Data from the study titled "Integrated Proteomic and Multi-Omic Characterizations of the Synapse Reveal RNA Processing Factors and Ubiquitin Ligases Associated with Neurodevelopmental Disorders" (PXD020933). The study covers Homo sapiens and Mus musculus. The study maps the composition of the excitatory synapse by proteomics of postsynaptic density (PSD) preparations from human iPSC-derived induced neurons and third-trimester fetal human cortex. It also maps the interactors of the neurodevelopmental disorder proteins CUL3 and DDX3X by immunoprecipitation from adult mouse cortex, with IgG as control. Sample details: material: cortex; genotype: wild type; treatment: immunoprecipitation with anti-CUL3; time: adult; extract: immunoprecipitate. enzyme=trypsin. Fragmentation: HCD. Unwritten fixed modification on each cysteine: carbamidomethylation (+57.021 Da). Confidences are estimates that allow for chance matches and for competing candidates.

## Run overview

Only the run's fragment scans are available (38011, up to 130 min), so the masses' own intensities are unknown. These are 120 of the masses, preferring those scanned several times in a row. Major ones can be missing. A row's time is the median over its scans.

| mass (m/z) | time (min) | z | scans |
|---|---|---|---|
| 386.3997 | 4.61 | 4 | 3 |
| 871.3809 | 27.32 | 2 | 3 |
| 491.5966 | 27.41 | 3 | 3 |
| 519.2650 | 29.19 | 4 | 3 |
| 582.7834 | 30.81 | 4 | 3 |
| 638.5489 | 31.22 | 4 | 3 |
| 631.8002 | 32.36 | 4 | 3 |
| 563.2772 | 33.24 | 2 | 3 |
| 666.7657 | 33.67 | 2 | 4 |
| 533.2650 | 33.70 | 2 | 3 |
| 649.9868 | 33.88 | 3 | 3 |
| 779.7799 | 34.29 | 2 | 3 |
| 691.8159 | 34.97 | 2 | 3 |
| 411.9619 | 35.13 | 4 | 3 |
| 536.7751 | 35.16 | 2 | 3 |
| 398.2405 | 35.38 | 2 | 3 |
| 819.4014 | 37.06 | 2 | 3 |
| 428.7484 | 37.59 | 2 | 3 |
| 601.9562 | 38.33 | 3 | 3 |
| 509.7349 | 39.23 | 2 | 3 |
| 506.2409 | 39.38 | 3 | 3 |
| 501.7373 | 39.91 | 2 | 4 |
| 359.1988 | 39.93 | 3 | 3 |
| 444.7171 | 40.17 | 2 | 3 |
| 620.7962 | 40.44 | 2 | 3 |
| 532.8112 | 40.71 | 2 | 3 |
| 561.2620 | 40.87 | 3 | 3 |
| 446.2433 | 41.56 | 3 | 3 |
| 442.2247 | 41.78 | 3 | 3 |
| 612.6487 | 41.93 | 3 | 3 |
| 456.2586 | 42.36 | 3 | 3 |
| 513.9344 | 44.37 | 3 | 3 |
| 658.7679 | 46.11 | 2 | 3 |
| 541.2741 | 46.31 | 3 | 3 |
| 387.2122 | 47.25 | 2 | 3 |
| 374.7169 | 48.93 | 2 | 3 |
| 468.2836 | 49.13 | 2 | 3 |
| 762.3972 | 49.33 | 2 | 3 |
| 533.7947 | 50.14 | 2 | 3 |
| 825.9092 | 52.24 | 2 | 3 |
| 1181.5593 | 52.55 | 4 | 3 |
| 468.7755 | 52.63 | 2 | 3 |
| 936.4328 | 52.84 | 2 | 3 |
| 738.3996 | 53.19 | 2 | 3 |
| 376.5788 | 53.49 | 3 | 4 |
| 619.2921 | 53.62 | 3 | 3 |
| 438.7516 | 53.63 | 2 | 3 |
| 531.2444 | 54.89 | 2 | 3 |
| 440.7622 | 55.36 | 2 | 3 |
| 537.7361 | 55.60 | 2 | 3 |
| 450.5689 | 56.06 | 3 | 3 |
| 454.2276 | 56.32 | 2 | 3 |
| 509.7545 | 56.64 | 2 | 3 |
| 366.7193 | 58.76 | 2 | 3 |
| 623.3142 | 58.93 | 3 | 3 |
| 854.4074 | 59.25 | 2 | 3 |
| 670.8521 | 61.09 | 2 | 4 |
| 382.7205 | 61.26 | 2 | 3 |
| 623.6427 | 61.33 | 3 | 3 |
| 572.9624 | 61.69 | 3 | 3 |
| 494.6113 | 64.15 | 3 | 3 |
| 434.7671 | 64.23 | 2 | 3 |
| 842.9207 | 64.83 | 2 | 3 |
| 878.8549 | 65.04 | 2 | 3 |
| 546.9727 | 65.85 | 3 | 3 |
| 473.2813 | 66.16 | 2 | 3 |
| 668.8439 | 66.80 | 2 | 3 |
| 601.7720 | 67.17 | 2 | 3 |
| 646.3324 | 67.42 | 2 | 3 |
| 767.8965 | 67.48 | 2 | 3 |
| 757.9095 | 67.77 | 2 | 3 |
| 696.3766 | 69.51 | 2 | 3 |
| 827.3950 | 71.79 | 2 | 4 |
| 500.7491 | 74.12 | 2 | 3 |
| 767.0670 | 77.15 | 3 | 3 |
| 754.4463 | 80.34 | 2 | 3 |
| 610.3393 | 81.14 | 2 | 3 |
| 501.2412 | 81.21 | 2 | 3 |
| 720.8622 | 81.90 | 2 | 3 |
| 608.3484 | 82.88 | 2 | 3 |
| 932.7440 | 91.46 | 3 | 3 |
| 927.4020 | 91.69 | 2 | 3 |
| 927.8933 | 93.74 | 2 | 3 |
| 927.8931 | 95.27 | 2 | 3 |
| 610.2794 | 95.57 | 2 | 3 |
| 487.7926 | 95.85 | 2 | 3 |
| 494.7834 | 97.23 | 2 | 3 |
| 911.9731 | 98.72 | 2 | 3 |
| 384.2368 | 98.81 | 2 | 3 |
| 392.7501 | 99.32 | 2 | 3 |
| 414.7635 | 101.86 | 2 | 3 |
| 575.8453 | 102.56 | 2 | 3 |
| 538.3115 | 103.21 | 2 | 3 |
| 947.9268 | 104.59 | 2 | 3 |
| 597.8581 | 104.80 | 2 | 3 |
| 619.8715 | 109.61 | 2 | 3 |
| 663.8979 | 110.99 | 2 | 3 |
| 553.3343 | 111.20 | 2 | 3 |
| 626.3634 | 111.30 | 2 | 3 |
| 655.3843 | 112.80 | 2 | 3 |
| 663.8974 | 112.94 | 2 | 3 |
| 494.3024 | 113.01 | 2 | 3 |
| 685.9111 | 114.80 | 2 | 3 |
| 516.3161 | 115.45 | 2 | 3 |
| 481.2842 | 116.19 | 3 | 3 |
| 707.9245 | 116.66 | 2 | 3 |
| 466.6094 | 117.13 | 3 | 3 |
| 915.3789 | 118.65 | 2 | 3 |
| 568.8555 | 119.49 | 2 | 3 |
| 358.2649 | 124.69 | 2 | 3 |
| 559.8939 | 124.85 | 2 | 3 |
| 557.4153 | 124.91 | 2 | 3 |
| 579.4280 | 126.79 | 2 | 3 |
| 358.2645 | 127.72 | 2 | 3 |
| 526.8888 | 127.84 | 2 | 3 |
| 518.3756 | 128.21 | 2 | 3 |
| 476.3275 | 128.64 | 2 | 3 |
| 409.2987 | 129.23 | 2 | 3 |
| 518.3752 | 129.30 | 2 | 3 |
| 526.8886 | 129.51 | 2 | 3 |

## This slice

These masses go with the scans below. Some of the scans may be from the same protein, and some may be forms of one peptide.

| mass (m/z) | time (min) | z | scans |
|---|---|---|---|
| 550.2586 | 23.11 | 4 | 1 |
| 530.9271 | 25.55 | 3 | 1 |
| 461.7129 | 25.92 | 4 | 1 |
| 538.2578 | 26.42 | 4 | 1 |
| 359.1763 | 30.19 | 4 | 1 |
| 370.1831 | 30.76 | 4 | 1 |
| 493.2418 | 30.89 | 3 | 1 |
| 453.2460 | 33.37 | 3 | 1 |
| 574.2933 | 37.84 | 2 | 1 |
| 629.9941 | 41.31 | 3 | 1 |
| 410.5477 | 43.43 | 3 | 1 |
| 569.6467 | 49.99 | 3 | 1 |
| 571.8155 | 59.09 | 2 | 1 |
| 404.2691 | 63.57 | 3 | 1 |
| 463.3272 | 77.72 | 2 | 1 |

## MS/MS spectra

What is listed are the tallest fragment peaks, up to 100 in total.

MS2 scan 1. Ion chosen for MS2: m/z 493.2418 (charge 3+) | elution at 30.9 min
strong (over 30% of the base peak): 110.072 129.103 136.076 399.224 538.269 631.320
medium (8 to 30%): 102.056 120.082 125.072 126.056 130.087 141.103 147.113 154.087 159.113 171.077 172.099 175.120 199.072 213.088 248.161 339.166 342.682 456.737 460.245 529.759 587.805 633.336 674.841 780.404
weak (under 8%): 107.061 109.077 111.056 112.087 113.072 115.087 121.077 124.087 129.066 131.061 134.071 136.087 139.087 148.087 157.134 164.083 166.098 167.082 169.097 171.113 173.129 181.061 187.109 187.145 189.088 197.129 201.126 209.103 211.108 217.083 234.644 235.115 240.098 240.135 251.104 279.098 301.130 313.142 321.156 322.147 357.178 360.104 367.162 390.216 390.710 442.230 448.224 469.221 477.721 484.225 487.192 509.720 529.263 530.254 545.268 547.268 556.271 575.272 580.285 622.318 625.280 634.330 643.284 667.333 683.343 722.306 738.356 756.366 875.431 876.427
Assignments:
m/z 175.120: y1 +R
m/z 234.644: y3++ +HR
m/z 342.682: y5++ +SE
m/z 399.224: y6++ +I
m/z 456.737: y7++ +D
m/z 538.269: y8++ +Y
m/z 587.805: y9++ +V
m/z 631.320: y10++ +S
m/z 674.841: y11++ +S
m/z 217.083: b2 +ES
m/z 667.333: y5-NH3
m/z 390.216: y6-H2O++
m/z 390.710: y6-NH3++
m/z 448.224: y7-NH3++
m/z 529.263: y8-H2O++
m/z 529.759: y8-NH3++
m/z 622.318: y10-H2O++
m/z 199.072: b2-H2O
m/z 102.056: a1
m/z 189.088: a2
m/z 159.113: int(SV-CO)
m/z 169.097: int(SV-H2O)
m/z 173.129: int(IS-CO)
m/z 187.109: int(SV)
m/z 201.126: int(IS)
m/z 251.104: int(YD-CO)
m/z 279.098: int(YD)
m/z 110.072: immonium H
m/z 112.087: immonium R-NH3
m/z 136.076: immonium Y
Top hit: ESSVYDISEHRR (99%)

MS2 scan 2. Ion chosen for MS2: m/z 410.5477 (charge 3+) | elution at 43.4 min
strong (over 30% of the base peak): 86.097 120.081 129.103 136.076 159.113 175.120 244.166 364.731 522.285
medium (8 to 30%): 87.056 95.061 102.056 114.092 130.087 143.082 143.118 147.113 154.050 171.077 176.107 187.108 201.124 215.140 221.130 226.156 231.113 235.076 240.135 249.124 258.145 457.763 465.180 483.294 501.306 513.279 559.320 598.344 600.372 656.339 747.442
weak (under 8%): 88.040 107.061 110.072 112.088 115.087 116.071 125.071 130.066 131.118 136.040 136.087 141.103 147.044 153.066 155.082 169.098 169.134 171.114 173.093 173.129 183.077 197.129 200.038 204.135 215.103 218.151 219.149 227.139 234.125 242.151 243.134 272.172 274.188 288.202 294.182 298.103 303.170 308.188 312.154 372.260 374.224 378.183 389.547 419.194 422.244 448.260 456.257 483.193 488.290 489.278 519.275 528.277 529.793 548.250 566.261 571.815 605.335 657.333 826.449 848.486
Assignments:
m/z 147.113: y1 +K
m/z 244.166: y2 +P
m/z 372.260: y3 +K
m/z 501.306: y4 +E
m/z 600.372: y5 +V
m/z 747.442: y6 +F
m/z 374.224: y6++
m/z 848.486: y7 +T
m/z 235.076: b2 +SM[+15.9949]
m/z 483.193: b4 +FT
m/z 129.103: y1-H2O
m/z 130.087: y1-NH3
m/z 226.156: y2-H2O
m/z 227.139: y2-NH3
m/z 483.294: y4-H2O
m/z 242.151: y4-H2O++
m/z 489.278: y8-H2O++
m/z 171.077: b2-CH4SO
m/z 419.194: b4-CH4SO
m/z 465.180: b4-H2O
m/z 566.261: b5-CH4SO
m/z 102.056: immonium E
m/z 120.081: immonium F
Top hit: SM[+15.9949]FTFVEKPK (99%)

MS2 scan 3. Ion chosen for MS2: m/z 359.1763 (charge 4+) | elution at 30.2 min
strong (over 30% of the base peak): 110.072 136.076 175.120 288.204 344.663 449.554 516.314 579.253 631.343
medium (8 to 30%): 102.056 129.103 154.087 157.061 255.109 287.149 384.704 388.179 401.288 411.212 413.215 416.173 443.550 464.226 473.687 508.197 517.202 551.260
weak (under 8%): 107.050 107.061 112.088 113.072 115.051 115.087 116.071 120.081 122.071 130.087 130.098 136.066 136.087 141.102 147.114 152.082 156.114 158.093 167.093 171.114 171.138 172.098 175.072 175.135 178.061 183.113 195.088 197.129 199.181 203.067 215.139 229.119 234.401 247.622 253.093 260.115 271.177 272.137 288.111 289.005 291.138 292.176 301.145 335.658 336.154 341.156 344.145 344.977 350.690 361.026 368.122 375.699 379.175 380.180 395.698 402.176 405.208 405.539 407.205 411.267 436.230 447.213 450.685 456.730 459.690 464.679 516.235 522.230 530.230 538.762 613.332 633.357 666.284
Assignments:
m/z 175.120: y1 +R
m/z 288.204: y2 +I
m/z 401.288: y3 +L
m/z 516.314: y4 +D
m/z 631.343: y5 +D
m/z 384.704: y6++ +H
m/z 413.215: y7++ +G
m/z 456.730: y8++ +S
m/z 411.212: y10+++ +RY
m/z 449.554: y11+++ +D
m/z 203.067: b2 +SD
m/z 522.230: b4 +RY
m/z 666.284: b6 +SG
m/z 402.176: b7++ +H
m/z 459.690: b8++ +D
m/z 517.202: b9++ +D
m/z 158.093: y1-NH3
m/z 271.177: y2-NH3
m/z 613.332: y5-H2O
m/z 375.699: y6-H2O++
m/z 341.156: b3-H2O
m/z 450.685: b8-H2O++
m/z 508.197: b9-H2O++
m/z 175.072: a2
m/z 167.093: int(GH-CO)
m/z 195.088: int(GH)
m/z 229.119: int(DL)
m/z 253.093: int(HD)
m/z 272.137: int(DR)
m/z 344.145: int(DDL)
m/z 368.122: int(HDD)
m/z 407.205: int(RYS)
m/z 464.226: int(RYSG)
m/z 110.072: immonium H
m/z 112.088: immonium R-NH3
m/z 136.076: immonium Y
Top hit: SDRYSGHDDLIR (99%)

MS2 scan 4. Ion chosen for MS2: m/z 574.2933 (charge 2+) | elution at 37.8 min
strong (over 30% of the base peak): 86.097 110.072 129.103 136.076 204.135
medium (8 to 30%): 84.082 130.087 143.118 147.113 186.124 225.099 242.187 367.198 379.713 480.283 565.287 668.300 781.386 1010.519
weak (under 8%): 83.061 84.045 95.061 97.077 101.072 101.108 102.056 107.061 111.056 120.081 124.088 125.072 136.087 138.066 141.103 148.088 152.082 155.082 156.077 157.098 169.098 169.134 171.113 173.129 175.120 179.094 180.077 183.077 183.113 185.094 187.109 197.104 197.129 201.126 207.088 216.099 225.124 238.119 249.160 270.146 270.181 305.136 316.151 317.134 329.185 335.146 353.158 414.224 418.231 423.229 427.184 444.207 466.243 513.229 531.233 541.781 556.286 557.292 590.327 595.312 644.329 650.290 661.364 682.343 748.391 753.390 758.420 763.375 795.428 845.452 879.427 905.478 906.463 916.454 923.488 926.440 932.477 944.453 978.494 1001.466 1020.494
Assignments:
m/z 147.113: y1 +K
m/z 204.135: y2 +G
m/z 367.198: y3 +Y
m/z 480.283: y4 +L
m/z 595.312: y5 +D
m/z 682.343: y6 +S
m/z 795.428: y7 +L
m/z 923.488: y8 +Q
m/z 1010.519: y9 +S
m/z 225.099: b2 +HS
m/z 353.158: b3 +Q
m/z 466.243: b4 +L
m/z 668.300: b6 +SD
m/z 781.386: b7 +L
m/z 944.453: b8 +Y
m/z 1001.466: b9 +G
m/z 129.103: y1-H2O
m/z 130.087: y1-NH3
m/z 186.124: y2-H2O
m/z 187.109: y2-NH3
m/z 905.478: y8-H2O
m/z 906.463: y8-NH3
m/z 207.088: b2-H2O
m/z 335.146: b3-H2O
m/z 650.290: b6-H2O
m/z 763.375: b7-H2O
m/z 926.440: b8-H2O
m/z 197.104: a2
m/z 753.390: a7
m/z 916.454: a8
m/z 565.287: prec-H2O++
m/z 173.129: int(LS-CO)
m/z 183.113: int(LS-H2O)
m/z 201.126: int(LS)
m/z 216.099: int(SQ)
m/z 316.151: int(LSD)
m/z 329.185: int(SQL)
m/z 444.207: int(QLSD)
m/z 84.045: immonium Q-NH3
m/z 84.082: immonium K-NH3
m/z 86.097: immonium L/I
m/z 101.072: immonium Q
m/z 101.108: immonium K
m/z 110.072: immonium H
m/z 136.076: immonium Y
Top hit: HSQLSDLYGK (99%)

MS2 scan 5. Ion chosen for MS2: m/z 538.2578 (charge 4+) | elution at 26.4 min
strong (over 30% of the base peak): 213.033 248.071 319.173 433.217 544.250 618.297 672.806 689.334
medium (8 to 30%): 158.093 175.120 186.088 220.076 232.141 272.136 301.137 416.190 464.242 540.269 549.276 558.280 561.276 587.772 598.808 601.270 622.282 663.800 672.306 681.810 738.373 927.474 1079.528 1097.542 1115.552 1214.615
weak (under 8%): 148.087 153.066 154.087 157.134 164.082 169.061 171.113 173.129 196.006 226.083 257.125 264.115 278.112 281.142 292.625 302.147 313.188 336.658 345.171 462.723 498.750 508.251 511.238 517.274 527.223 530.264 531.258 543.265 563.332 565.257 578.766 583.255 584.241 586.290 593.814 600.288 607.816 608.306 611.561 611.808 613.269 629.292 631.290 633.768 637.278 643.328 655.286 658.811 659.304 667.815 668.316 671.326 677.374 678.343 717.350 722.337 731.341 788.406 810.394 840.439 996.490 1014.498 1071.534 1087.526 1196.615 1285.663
Assignments:
m/z 175.120: y1 +R
m/z 232.141: y2 +G
m/z 319.173: y3 +S
m/z 433.217: y4 +N
m/z 561.276: y5 +Q
m/z 281.142: y5++
m/z 618.297: y6 +G
m/z 689.334: y7 +A
m/z 345.171: y7++
m/z 788.406: y8 +V
m/z 248.071: b2 +SC
m/z 810.394: b7
m/z 462.723: b8++ +N
m/z 544.250: b9++ +Y
m/z 587.772: b10++ +S
m/z 631.290: b11++ +S
m/z 681.810: b12++ +T
m/z 731.341: b13++ +V
m/z 659.304: b19+++
m/z 158.093: y1-NH3
m/z 302.147: y3-NH3
m/z 416.190: y4-NH3
m/z 543.265: y5-H2O
m/z 272.136: y5-H2O++
m/z 600.288: y6-H2O
m/z 601.270: y6-NH3
m/z 301.137: y6-NH3++
m/z 671.326: y7-H2O
m/z 672.306: y7-NH3
m/z 336.658: y7-NH3++
m/z 578.766: b10-H2O++
m/z 622.282: b11-H2O++
m/z 672.806: b12-H2O++
m/z 722.337: b13-H2O++
m/z 220.076: a2
m/z 171.113: int(VA)
m/z 186.088: int(GQ)
m/z 257.125: int(AGQ)
m/z 278.112: int(NY)
m/z 313.188: int(PSK)
m/z 563.332: int(PSKLH)
m/z 677.374: int(PSKLHN)
Top hit: SCPSKLHNYSSTVAGQNSGR (99%)

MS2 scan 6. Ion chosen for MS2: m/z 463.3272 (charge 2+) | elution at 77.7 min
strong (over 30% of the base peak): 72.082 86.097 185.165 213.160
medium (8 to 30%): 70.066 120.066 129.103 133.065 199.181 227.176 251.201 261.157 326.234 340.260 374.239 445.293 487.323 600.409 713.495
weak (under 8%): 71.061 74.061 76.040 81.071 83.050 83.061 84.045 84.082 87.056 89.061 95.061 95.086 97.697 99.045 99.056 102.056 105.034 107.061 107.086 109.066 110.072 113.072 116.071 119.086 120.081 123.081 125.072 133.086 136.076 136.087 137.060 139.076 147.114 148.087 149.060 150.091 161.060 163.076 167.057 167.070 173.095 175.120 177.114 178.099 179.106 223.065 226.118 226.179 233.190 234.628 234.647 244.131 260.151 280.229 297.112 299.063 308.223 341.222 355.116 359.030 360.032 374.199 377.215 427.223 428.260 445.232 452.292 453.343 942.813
Assignments:
m/z 147.114: y1 +K
m/z 261.157: y2 +N
m/z 374.239: y3 +L
m/z 487.323: y4 +L
m/z 600.409: y5 +I
m/z 713.495: y6 +I
m/z 213.160: b2 +LV
m/z 129.103: y1-H2O
m/z 244.131: y2-NH3
m/z 185.165: a2
m/z 199.181: int(II-CO)
m/z 227.176: int(II)
m/z 340.260: int(IIL)
m/z 341.222: int(LLN)
m/z 453.343: int(IILL)
m/z 72.082: immonium V
m/z 84.082: immonium K-NH3
m/z 86.097: immonium L/I
m/z 87.056: immonium N
Top hit: LVIILLNK (99%)

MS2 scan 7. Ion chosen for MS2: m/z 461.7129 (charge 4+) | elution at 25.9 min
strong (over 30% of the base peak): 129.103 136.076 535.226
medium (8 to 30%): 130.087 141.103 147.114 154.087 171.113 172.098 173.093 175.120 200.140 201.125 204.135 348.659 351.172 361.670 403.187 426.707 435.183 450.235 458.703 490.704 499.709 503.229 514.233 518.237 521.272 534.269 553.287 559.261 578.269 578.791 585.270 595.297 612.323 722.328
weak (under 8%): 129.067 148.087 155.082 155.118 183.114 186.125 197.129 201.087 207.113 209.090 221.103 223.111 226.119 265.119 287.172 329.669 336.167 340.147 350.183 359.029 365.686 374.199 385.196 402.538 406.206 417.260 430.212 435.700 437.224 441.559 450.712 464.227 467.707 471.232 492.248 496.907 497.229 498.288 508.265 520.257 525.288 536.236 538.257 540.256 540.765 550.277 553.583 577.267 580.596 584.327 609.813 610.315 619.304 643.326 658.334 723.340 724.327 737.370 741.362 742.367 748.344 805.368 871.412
Assignments:
m/z 147.114: y1 +K
m/z 204.135: y2 +G
m/z 351.172: y3 +M[+15.9949]
m/z 514.233: y4 +Y
m/z 585.270: y5 +A
m/z 722.328: y6 +H
m/z 361.670: y6++
m/z 435.183: y7++ +M[+15.9949]
m/z 499.709: y8++ +E
m/z 535.226: y9++ +A
m/z 577.267: y14+++
m/z 612.323: b5
m/z 129.103: y1-H2O
m/z 130.087: y1-NH3
m/z 186.125: y2-H2O
m/z 287.172: y3-CH4SO
m/z 450.235: y4-CH4SO
m/z 521.272: y5-CH4SO
m/z 658.334: y6-CH4SO
m/z 329.669: y6-CH4SO++
m/z 805.368: y7-CH4SO
m/z 403.187: y7-CH4SO++
m/z 467.707: y8-CH4SO++
m/z 490.704: y8-H2O++
m/z 503.229: y9-CH4SO++
m/z 595.297: b5-NH3
m/z 200.140: a2
m/z 584.327: a5
m/z 385.196: int(RNN)
m/z 136.076: immonium Y
Top hit: NIRNNYAEM[+15.9949]HAYM[+15.9949]GK (99%)

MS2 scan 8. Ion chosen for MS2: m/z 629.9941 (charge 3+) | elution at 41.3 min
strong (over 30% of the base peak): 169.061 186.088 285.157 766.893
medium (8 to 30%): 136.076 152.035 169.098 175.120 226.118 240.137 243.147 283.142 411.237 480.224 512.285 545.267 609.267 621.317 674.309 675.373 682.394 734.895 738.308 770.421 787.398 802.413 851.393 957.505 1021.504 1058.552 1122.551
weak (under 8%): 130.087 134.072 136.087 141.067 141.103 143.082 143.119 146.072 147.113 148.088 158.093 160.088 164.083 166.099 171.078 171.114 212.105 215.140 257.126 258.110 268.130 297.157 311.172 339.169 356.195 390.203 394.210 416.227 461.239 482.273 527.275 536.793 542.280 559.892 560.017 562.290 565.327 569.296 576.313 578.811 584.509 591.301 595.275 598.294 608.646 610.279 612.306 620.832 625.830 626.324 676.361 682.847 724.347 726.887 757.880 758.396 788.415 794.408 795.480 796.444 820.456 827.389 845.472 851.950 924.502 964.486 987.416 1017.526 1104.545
Assignments:
m/z 175.120: y1 +R
m/z 480.224: y4 +SM[+15.9949]A
m/z 609.267: y5 +E
m/z 738.308: y6 +E
m/z 851.393: y7 +L
m/z 964.486: y8 +I
m/z 1021.504: y9 +G
m/z 1122.551: y10 +T
m/z 625.830: y11++ +K
m/z 682.847: y12++ +N
m/z 766.893: y14++ +PA
m/z 802.413: y15++ +A
m/z 851.950: y16++ +V
m/z 186.088: b2 +GQ
m/z 285.157: b3 +V
m/z 356.195: b4 +A
m/z 924.502: b10
m/z 416.227: y4-CH4SO
m/z 545.267: y5-CH4SO
m/z 674.309: y6-CH4SO
m/z 787.398: y7-CH4SO
m/z 957.505: y9-CH4SO
m/z 1058.552: y10-CH4SO
m/z 1104.545: y10-H2O
m/z 734.895: y14-CH4SO++
m/z 757.880: y14-H2O++
m/z 169.061: b2-NH3
m/z 268.130: b3-NH3
m/z 339.169: b4-NH3
m/z 158.093: a2
m/z 141.103: int(AP-CO)
m/z 143.119: int(VA-CO)
m/z 169.098: int(AP)
m/z 171.114: int(VA)
m/z 240.137: int(APA)
m/z 243.147: int(NK)
m/z 283.142: int(PAN)
m/z 411.237: int(PANK)
m/z 512.285: int(PANKT)
Top hit: GQVAPANKTGILEESM[+15.9949]AR (99%)

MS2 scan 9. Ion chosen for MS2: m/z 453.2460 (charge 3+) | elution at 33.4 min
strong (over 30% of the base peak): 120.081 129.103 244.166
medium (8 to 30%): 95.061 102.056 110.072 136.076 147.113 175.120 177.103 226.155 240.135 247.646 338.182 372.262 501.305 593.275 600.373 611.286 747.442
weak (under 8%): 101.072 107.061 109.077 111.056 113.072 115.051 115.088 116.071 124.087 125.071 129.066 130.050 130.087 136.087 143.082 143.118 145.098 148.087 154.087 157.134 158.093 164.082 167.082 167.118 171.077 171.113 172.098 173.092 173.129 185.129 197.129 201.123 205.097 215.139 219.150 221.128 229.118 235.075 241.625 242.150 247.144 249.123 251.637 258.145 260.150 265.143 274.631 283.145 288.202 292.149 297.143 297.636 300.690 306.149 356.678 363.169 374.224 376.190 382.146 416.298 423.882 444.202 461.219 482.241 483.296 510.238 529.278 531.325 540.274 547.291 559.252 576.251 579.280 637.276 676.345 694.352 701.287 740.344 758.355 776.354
Against scan 2, the neutral mass is about 128.09 Da heavier. The peaks in common include scan 2's y1, y2, y3, y4, y5, y6 and y6++. Moved by the same mass: that scan's b2 to 363.169 (b3 here), b4 to 611.286 (b5 here).
Assignments:
m/z 147.113: y1 +K
m/z 244.166: y2 +P
m/z 372.262: y3 +K
m/z 501.305: y4 +E
m/z 600.373: y5 +V
m/z 300.690: y5++
m/z 747.442: y6 +F
m/z 374.224: y6++
m/z 363.169: b3 +KSM[+15.9949]
m/z 510.238: b4 +F
m/z 611.286: b5 +T
m/z 306.149: b5++
m/z 758.355: b6 +F
m/z 129.103: y1-H2O
m/z 130.087: y1-NH3
m/z 226.155: y2-H2O
m/z 483.296: y4-H2O
m/z 242.150: y4-H2O++
m/z 547.291: b5-CH4SO
m/z 593.275: b5-H2O
m/z 297.143: b5-H2O++
m/z 297.636: b5-NH3++
m/z 740.344: b6-H2O
m/z 482.241: a4
m/z 201.123: int(VE-CO)
m/z 219.150: int(FV-CO)
m/z 221.128: int(FT-CO)
m/z 229.118: int(VE)
m/z 235.075: int(SM[+15.9949])
m/z 240.135: int(EK-H2O)
m/z 247.144: int(FV)
m/z 249.123: int(FT)
m/z 258.145: int(EK)
m/z 376.190: int(FVE)
m/z 382.146: int(SM[+15.9949]F)
m/z 102.056: immonium E
m/z 120.081: immonium F
Top hit: KSM[+15.9949]FTFVEKPK (99%)

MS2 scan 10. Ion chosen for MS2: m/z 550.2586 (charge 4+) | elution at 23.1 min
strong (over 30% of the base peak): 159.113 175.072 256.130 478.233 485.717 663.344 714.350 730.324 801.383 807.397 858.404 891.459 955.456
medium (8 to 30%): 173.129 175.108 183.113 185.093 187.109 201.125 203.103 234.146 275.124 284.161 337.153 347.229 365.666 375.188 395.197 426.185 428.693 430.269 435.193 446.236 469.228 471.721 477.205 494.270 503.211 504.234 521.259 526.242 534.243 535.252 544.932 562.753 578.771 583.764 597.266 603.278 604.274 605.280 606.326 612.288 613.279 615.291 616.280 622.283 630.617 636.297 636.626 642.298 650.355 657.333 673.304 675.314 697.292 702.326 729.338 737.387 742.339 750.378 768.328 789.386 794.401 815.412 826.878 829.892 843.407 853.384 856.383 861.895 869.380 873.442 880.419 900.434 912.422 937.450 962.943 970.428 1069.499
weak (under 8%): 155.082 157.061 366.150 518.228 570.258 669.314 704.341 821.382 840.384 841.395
Assignments:
m/z 234.146: y2 +SK
m/z 347.229: y3 +L
m/z 494.270: y4 +M[+15.9949]
m/z 657.333: y5 +Y
m/z 714.350: y6 +G
m/z 801.383: y7 +S
m/z 858.404: y8 +G
m/z 955.456: y9 +P
m/z 478.233: y9++
m/z 1069.499: y10 +N
m/z 535.252: y10++
m/z 729.338: y13++ +HHN
m/z 861.895: y16++ +AGH
m/z 912.422: y17++ +T
m/z 962.943: y18++ +T
m/z 642.298: y18+++
m/z 675.314: y19+++ +V
m/z 175.072: b2 +SS
m/z 375.188: b4 +VT
m/z 622.283: b12++
m/z 430.269: y4-CH4SO
m/z 650.355: y6-CH4SO
m/z 737.387: y7-CH4SO
m/z 794.401: y8-CH4SO
m/z 891.459: y9-CH4SO
m/z 937.450: y9-H2O
m/z 446.236: y9-CH4SO++
m/z 469.228: y9-H2O++
m/z 583.764: y11-NH3++
m/z 829.892: y16-CH4SO++
m/z 853.384: y16-NH3++
m/z 880.419: y17-CH4SO++
m/z 157.061: b2-H2O
m/z 256.130: b3-H2O
m/z 613.279: b12-H2O++
m/z 366.150: int(HNN)
m/z 503.211: int(HHNN)
Top hit: SSVTTAGHHHNNPGSGYM[+15.9949]LSK (99%)

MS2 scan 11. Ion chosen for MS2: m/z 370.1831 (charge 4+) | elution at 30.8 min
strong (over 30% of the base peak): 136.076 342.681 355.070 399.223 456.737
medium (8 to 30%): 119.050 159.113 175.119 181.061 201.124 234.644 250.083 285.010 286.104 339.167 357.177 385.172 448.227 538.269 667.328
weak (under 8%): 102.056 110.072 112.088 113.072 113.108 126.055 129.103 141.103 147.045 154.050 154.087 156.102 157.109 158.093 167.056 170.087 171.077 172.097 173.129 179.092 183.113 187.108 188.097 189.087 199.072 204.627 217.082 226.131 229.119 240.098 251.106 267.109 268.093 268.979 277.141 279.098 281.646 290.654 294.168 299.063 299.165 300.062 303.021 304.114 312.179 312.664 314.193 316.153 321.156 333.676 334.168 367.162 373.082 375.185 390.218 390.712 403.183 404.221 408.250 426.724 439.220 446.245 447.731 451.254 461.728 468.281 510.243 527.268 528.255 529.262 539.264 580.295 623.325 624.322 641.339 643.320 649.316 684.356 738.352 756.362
Same neutral mass as scan 1, in a different charge state and at about the same time. Shared peaks include that scan's b2, y1, y3++, y5++, y6++, y7++ and y8++.
Assignments:
m/z 175.119: y1 +R
m/z 468.281: y3 +HR
m/z 234.644: y3++
m/z 299.165: y4++ +E
m/z 684.356: y5 +S
m/z 342.681: y5++
m/z 399.223: y6++ +I
m/z 456.737: y7++ +D
m/z 538.269: y8++ +Y
m/z 217.082: b2 +ES
m/z 304.114: b3 +S
m/z 403.183: b4 +V
m/z 157.109: y1-H2O
m/z 158.093: y1-NH3
m/z 314.193: y2-NH3
m/z 451.254: y3-NH3
m/z 226.131: y3-NH3++
m/z 580.295: y4-NH3
m/z 290.654: y4-NH3++
m/z 667.328: y5-NH3
m/z 333.676: y5-H2O++
m/z 334.168: y5-NH3++
m/z 390.218: y6-H2O++
m/z 390.712: y6-NH3++
m/z 447.731: y7-H2O++
m/z 448.227: y7-NH3++
m/z 529.262: y8-H2O++
m/z 199.072: b2-H2O
m/z 286.104: b3-H2O
m/z 385.172: b4-H2O
m/z 102.056: a1
m/z 189.087: a2
m/z 375.185: a4
m/z 159.113: int(SV-CO)
m/z 173.129: int(IS-CO)
m/z 183.113: int(IS-H2O)
m/z 187.108: int(SV)
m/z 201.124: int(IS)
m/z 229.119: int(DI)
m/z 267.109: int(EH)
m/z 279.098: int(YD)
m/z 294.168: int(HR)
m/z 316.153: int(DIS)
m/z 510.243: int(SEHR)
m/z 110.072: immonium H
m/z 112.088: immonium R-NH3
m/z 136.076: immonium Y
Top hit: ESSVYDISEHRR (99%)

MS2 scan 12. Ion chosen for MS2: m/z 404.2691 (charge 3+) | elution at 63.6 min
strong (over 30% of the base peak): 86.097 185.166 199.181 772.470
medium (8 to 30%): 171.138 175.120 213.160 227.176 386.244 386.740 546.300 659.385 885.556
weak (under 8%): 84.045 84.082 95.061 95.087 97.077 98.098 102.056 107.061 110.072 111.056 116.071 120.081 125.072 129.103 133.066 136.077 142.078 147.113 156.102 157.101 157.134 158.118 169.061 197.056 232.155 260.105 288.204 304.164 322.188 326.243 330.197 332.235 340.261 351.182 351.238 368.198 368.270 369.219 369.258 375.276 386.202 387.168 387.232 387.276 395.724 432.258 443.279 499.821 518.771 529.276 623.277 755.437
Compared with scan 6, the neutral mass is about 285.15 Da heavier. Shared peaks include scan 6's b2. Shifted by that mass: that scan's y1 to 432.258 (y3 here), y2 to 546.300 (y4 here), y3 to 659.385 (y5 here), y4 to 772.470 (y6 here), y5 to 885.556 (y7 here).
Assignments:
m/z 175.120: y1 +R
m/z 304.164: y2 +E
m/z 432.258: y3 +K
m/z 546.300: y4 +N
m/z 659.385: y5 +L
m/z 330.197: y5++
m/z 772.470: y6 +L
m/z 386.740: y6++
m/z 885.556: y7 +I
m/z 443.279: y7++
m/z 499.821: y8++ +I
m/z 213.160: b2 +LV
m/z 326.243: b3 +I
m/z 529.276: y4-NH3
m/z 755.437: y6-NH3
m/z 185.166: a2
m/z 199.181: int(II-CO)
m/z 227.176: int(II)
m/z 340.261: int(IIL)
m/z 84.045: immonium E-H2O
m/z 84.082: immonium K-NH3
m/z 86.097: immonium L/I
m/z 102.056: immonium E
Top hit: LVIILLNKER (99%)

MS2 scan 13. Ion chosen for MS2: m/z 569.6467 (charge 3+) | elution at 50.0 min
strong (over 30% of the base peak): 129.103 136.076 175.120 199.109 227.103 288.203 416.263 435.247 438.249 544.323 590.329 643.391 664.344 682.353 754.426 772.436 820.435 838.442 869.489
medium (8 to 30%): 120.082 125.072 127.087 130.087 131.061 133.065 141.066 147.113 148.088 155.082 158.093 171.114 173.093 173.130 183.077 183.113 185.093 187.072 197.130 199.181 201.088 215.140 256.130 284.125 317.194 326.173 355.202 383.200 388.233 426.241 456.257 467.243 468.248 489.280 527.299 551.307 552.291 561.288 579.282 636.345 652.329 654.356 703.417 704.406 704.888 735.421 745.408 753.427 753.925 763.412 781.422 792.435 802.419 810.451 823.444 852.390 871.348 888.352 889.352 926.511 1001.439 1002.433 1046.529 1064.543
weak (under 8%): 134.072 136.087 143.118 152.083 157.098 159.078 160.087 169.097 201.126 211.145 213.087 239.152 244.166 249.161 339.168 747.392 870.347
Assignments:
m/z 175.120: y1 +R
m/z 288.203: y2 +L
m/z 416.263: y3 +Q
m/z 544.323: y4 +Q
m/z 643.391: y5 +V
m/z 772.436: y6 +E
m/z 869.489: y7 +P
m/z 435.247: y7++
m/z 926.511: y8 +G
m/z 753.925: y13++
m/z 201.088: b2 +EA
m/z 456.257: b4 +VR
m/z 682.353: b6 +PE
m/z 781.422: b7 +V
m/z 838.442: b8 +G
m/z 468.248: b9++ +P
m/z 1064.543: b10 +E
m/z 158.093: y1-NH3
m/z 527.299: y4-NH3
m/z 754.426: y6-H2O
m/z 426.241: y7-H2O++
m/z 745.408: y13-NH3++
m/z 183.077: b2-H2O
m/z 438.249: b4-H2O
m/z 664.344: b6-H2O
m/z 763.412: b7-H2O
m/z 820.435: b8-H2O
m/z 1046.529: b10-H2O
m/z 173.093: a2
m/z 654.356: a6
m/z 753.427: a7
m/z 810.451: a8
m/z 127.087: int(GP-CO)
m/z 129.103: int(VG-CO)
m/z 143.118: int(AV-CO)
m/z 155.082: int(GP)
m/z 157.098: int(VG)
m/z 171.114: int(AV)
m/z 199.109: int(PE-CO)
m/z 227.103: int(PE)
m/z 284.125: int(GPE)
m/z 326.173: int(PEV)
Top hit: EAVRPEVGPEVQQLR (99%)

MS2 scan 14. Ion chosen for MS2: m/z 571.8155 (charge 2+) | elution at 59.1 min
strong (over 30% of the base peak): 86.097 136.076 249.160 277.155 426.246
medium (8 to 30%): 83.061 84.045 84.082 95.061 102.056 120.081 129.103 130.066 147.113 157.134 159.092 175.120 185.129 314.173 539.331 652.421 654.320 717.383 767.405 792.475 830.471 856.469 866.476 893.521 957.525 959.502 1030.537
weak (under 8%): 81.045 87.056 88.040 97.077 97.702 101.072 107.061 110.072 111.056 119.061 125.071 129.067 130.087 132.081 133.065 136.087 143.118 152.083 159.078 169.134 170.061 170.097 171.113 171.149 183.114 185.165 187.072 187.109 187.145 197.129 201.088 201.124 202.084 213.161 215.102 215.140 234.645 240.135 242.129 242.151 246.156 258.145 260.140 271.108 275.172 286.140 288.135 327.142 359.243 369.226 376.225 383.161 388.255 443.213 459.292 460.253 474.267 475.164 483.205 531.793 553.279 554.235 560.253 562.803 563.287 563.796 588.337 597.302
Assignments:
m/z 175.120: y1 +R
m/z 597.302: y5
m/z 654.320: y6 +G
m/z 767.405: y7 +I
m/z 866.476: y8 +V
m/z 277.155: b2 +IY
m/z 376.225: b3 +V
m/z 249.160: a2
m/z 86.097: immonium L/I
m/z 136.076: immonium Y
Top hit: IYVIGGYTTR (98%)
Further peaks fit a co-eluting peptide: LAELEEALQK (2+), giving y1 147.113, b2 185.129, y2 275.172, b3 314.173, y3 388.255, y4 459.292, y5 588.337, y6 717.383, y7 830.471, y8 959.502

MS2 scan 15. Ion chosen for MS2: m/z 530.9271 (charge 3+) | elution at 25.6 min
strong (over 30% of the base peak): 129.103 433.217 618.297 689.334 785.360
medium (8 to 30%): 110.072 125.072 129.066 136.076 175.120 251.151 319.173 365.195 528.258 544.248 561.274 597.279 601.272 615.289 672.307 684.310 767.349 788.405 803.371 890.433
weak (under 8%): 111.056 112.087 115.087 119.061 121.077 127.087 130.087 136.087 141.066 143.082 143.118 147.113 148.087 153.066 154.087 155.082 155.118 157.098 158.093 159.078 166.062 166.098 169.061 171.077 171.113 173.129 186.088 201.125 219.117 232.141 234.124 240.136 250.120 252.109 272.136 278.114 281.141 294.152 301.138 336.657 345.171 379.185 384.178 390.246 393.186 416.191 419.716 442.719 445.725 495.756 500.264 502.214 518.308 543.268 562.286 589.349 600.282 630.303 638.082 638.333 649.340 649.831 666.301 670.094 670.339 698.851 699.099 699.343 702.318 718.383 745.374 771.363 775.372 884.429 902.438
Against scan 5, this peptide measures about 559.24 Da lighter. Shared peaks include scan 5's y3, y4, y5, y5++, y6, y7, y7++ and y8. Shifted by that mass: scan 5's b7 to 251.151 (b2 here).
Assignments:
m/z 175.120: y1 +R
m/z 232.141: y2 +G
m/z 319.173: y3 +S
m/z 433.217: y4 +N
m/z 561.274: y5 +Q
m/z 281.141: y5++
m/z 618.297: y6 +G
m/z 689.334: y7 +A
m/z 345.171: y7++
m/z 788.405: y8 +V
m/z 251.151: b2 +LH
m/z 365.195: b3 +N
m/z 528.258: b4 +Y
m/z 615.289: b5 +S
m/z 702.318: b6 +S
m/z 803.371: b7 +T
m/z 902.438: b8 +V
m/z 158.093: y1-NH3
m/z 416.191: y4-NH3
m/z 543.268: y5-H2O
m/z 544.248: y5-NH3
m/z 272.136: y5-H2O++
m/z 600.282: y6-H2O
m/z 601.272: y6-NH3
m/z 301.138: y6-NH3++
m/z 672.307: y7-NH3
m/z 336.657: y7-NH3++
m/z 597.279: b5-H2O
m/z 684.310: b6-H2O
m/z 785.360: b7-H2O
m/z 393.186: b7-H2O++
m/z 884.429: b8-H2O
m/z 442.719: b8-H2O++
m/z 500.264: a4
m/z 775.372: a7
m/z 129.066: int(AG)
m/z 143.118: int(VA-CO)
m/z 171.113: int(VA)
m/z 173.129: int(TV-CO)
m/z 186.088: int(GQ)
m/z 201.125: int(TV)
m/z 250.120: int(NY-CO)
m/z 252.109: int(HN)
m/z 278.114: int(NY)
m/z 110.072: immonium H
m/z 112.087: immonium R-NH3
m/z 136.076: immonium Y
Top hit: LHNYSSTVAGQNSGR (99%)

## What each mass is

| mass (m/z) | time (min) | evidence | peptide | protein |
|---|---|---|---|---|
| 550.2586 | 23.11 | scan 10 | SSVTTAGHHHNNPGSGYM[+15.9949]LSK | Grin2b |
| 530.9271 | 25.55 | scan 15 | LHNYSSTVAGQNSGR | Grin2b |
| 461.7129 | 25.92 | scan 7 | NIRNNYAEM[+15.9949]HAYM[+15.9949]GK | Grin2b |
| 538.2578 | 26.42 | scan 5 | SCPSKLHNYSSTVAGQNSGR | Grin2b |
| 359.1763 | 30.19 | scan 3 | SDRYSGHDDLIR | Grin2b |
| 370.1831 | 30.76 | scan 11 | ESSVYDISEHRR | Grin2b |
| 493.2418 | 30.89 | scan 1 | ESSVYDISEHRR | Grin2b |
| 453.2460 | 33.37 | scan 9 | KSM[+15.9949]FTFVEKPK | Synpo |
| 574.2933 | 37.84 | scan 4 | HSQLSDLYGK | Grin2b |
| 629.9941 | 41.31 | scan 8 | GQVAPANKTGILEESM[+15.9949]AR | Synpo |
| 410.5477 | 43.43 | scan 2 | SM[+15.9949]FTFVEKPK | Synpo |
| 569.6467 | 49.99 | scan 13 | EAVRPEVGPEVQQLR | Klhl42 |
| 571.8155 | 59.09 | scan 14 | IYVIGGYTTR | Klhl42 |
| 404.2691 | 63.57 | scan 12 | LVIILLNKER | Grin2b |
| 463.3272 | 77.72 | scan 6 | LVIILLNK | Grin2b |

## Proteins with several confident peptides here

- Scans 1, 3, 4, 5, 6, 7, 10, 11, 12 and 15: 9 peptides of Glutamate receptor ionotropic, NMDA 2B (Grin2b, Q01097). These scans cover residues 362-371, 694-708, 928-939, 1032-1041, 1046-1057, 1217-1236 and 1353-1373 of its 1482 residues.
- Scans 2, 8 and 9: 3 peptides of Synaptopodin (Synpo, Q8CC35). These scans cover residues 587-604 and 609-619 of its 929 residues.
- Scans 13 and 14: 2 peptides of Kelch-like protein 42 (Klhl42, Q8BFQ9). These scans cover residues 40-54 and 334-343 of its 493 residues.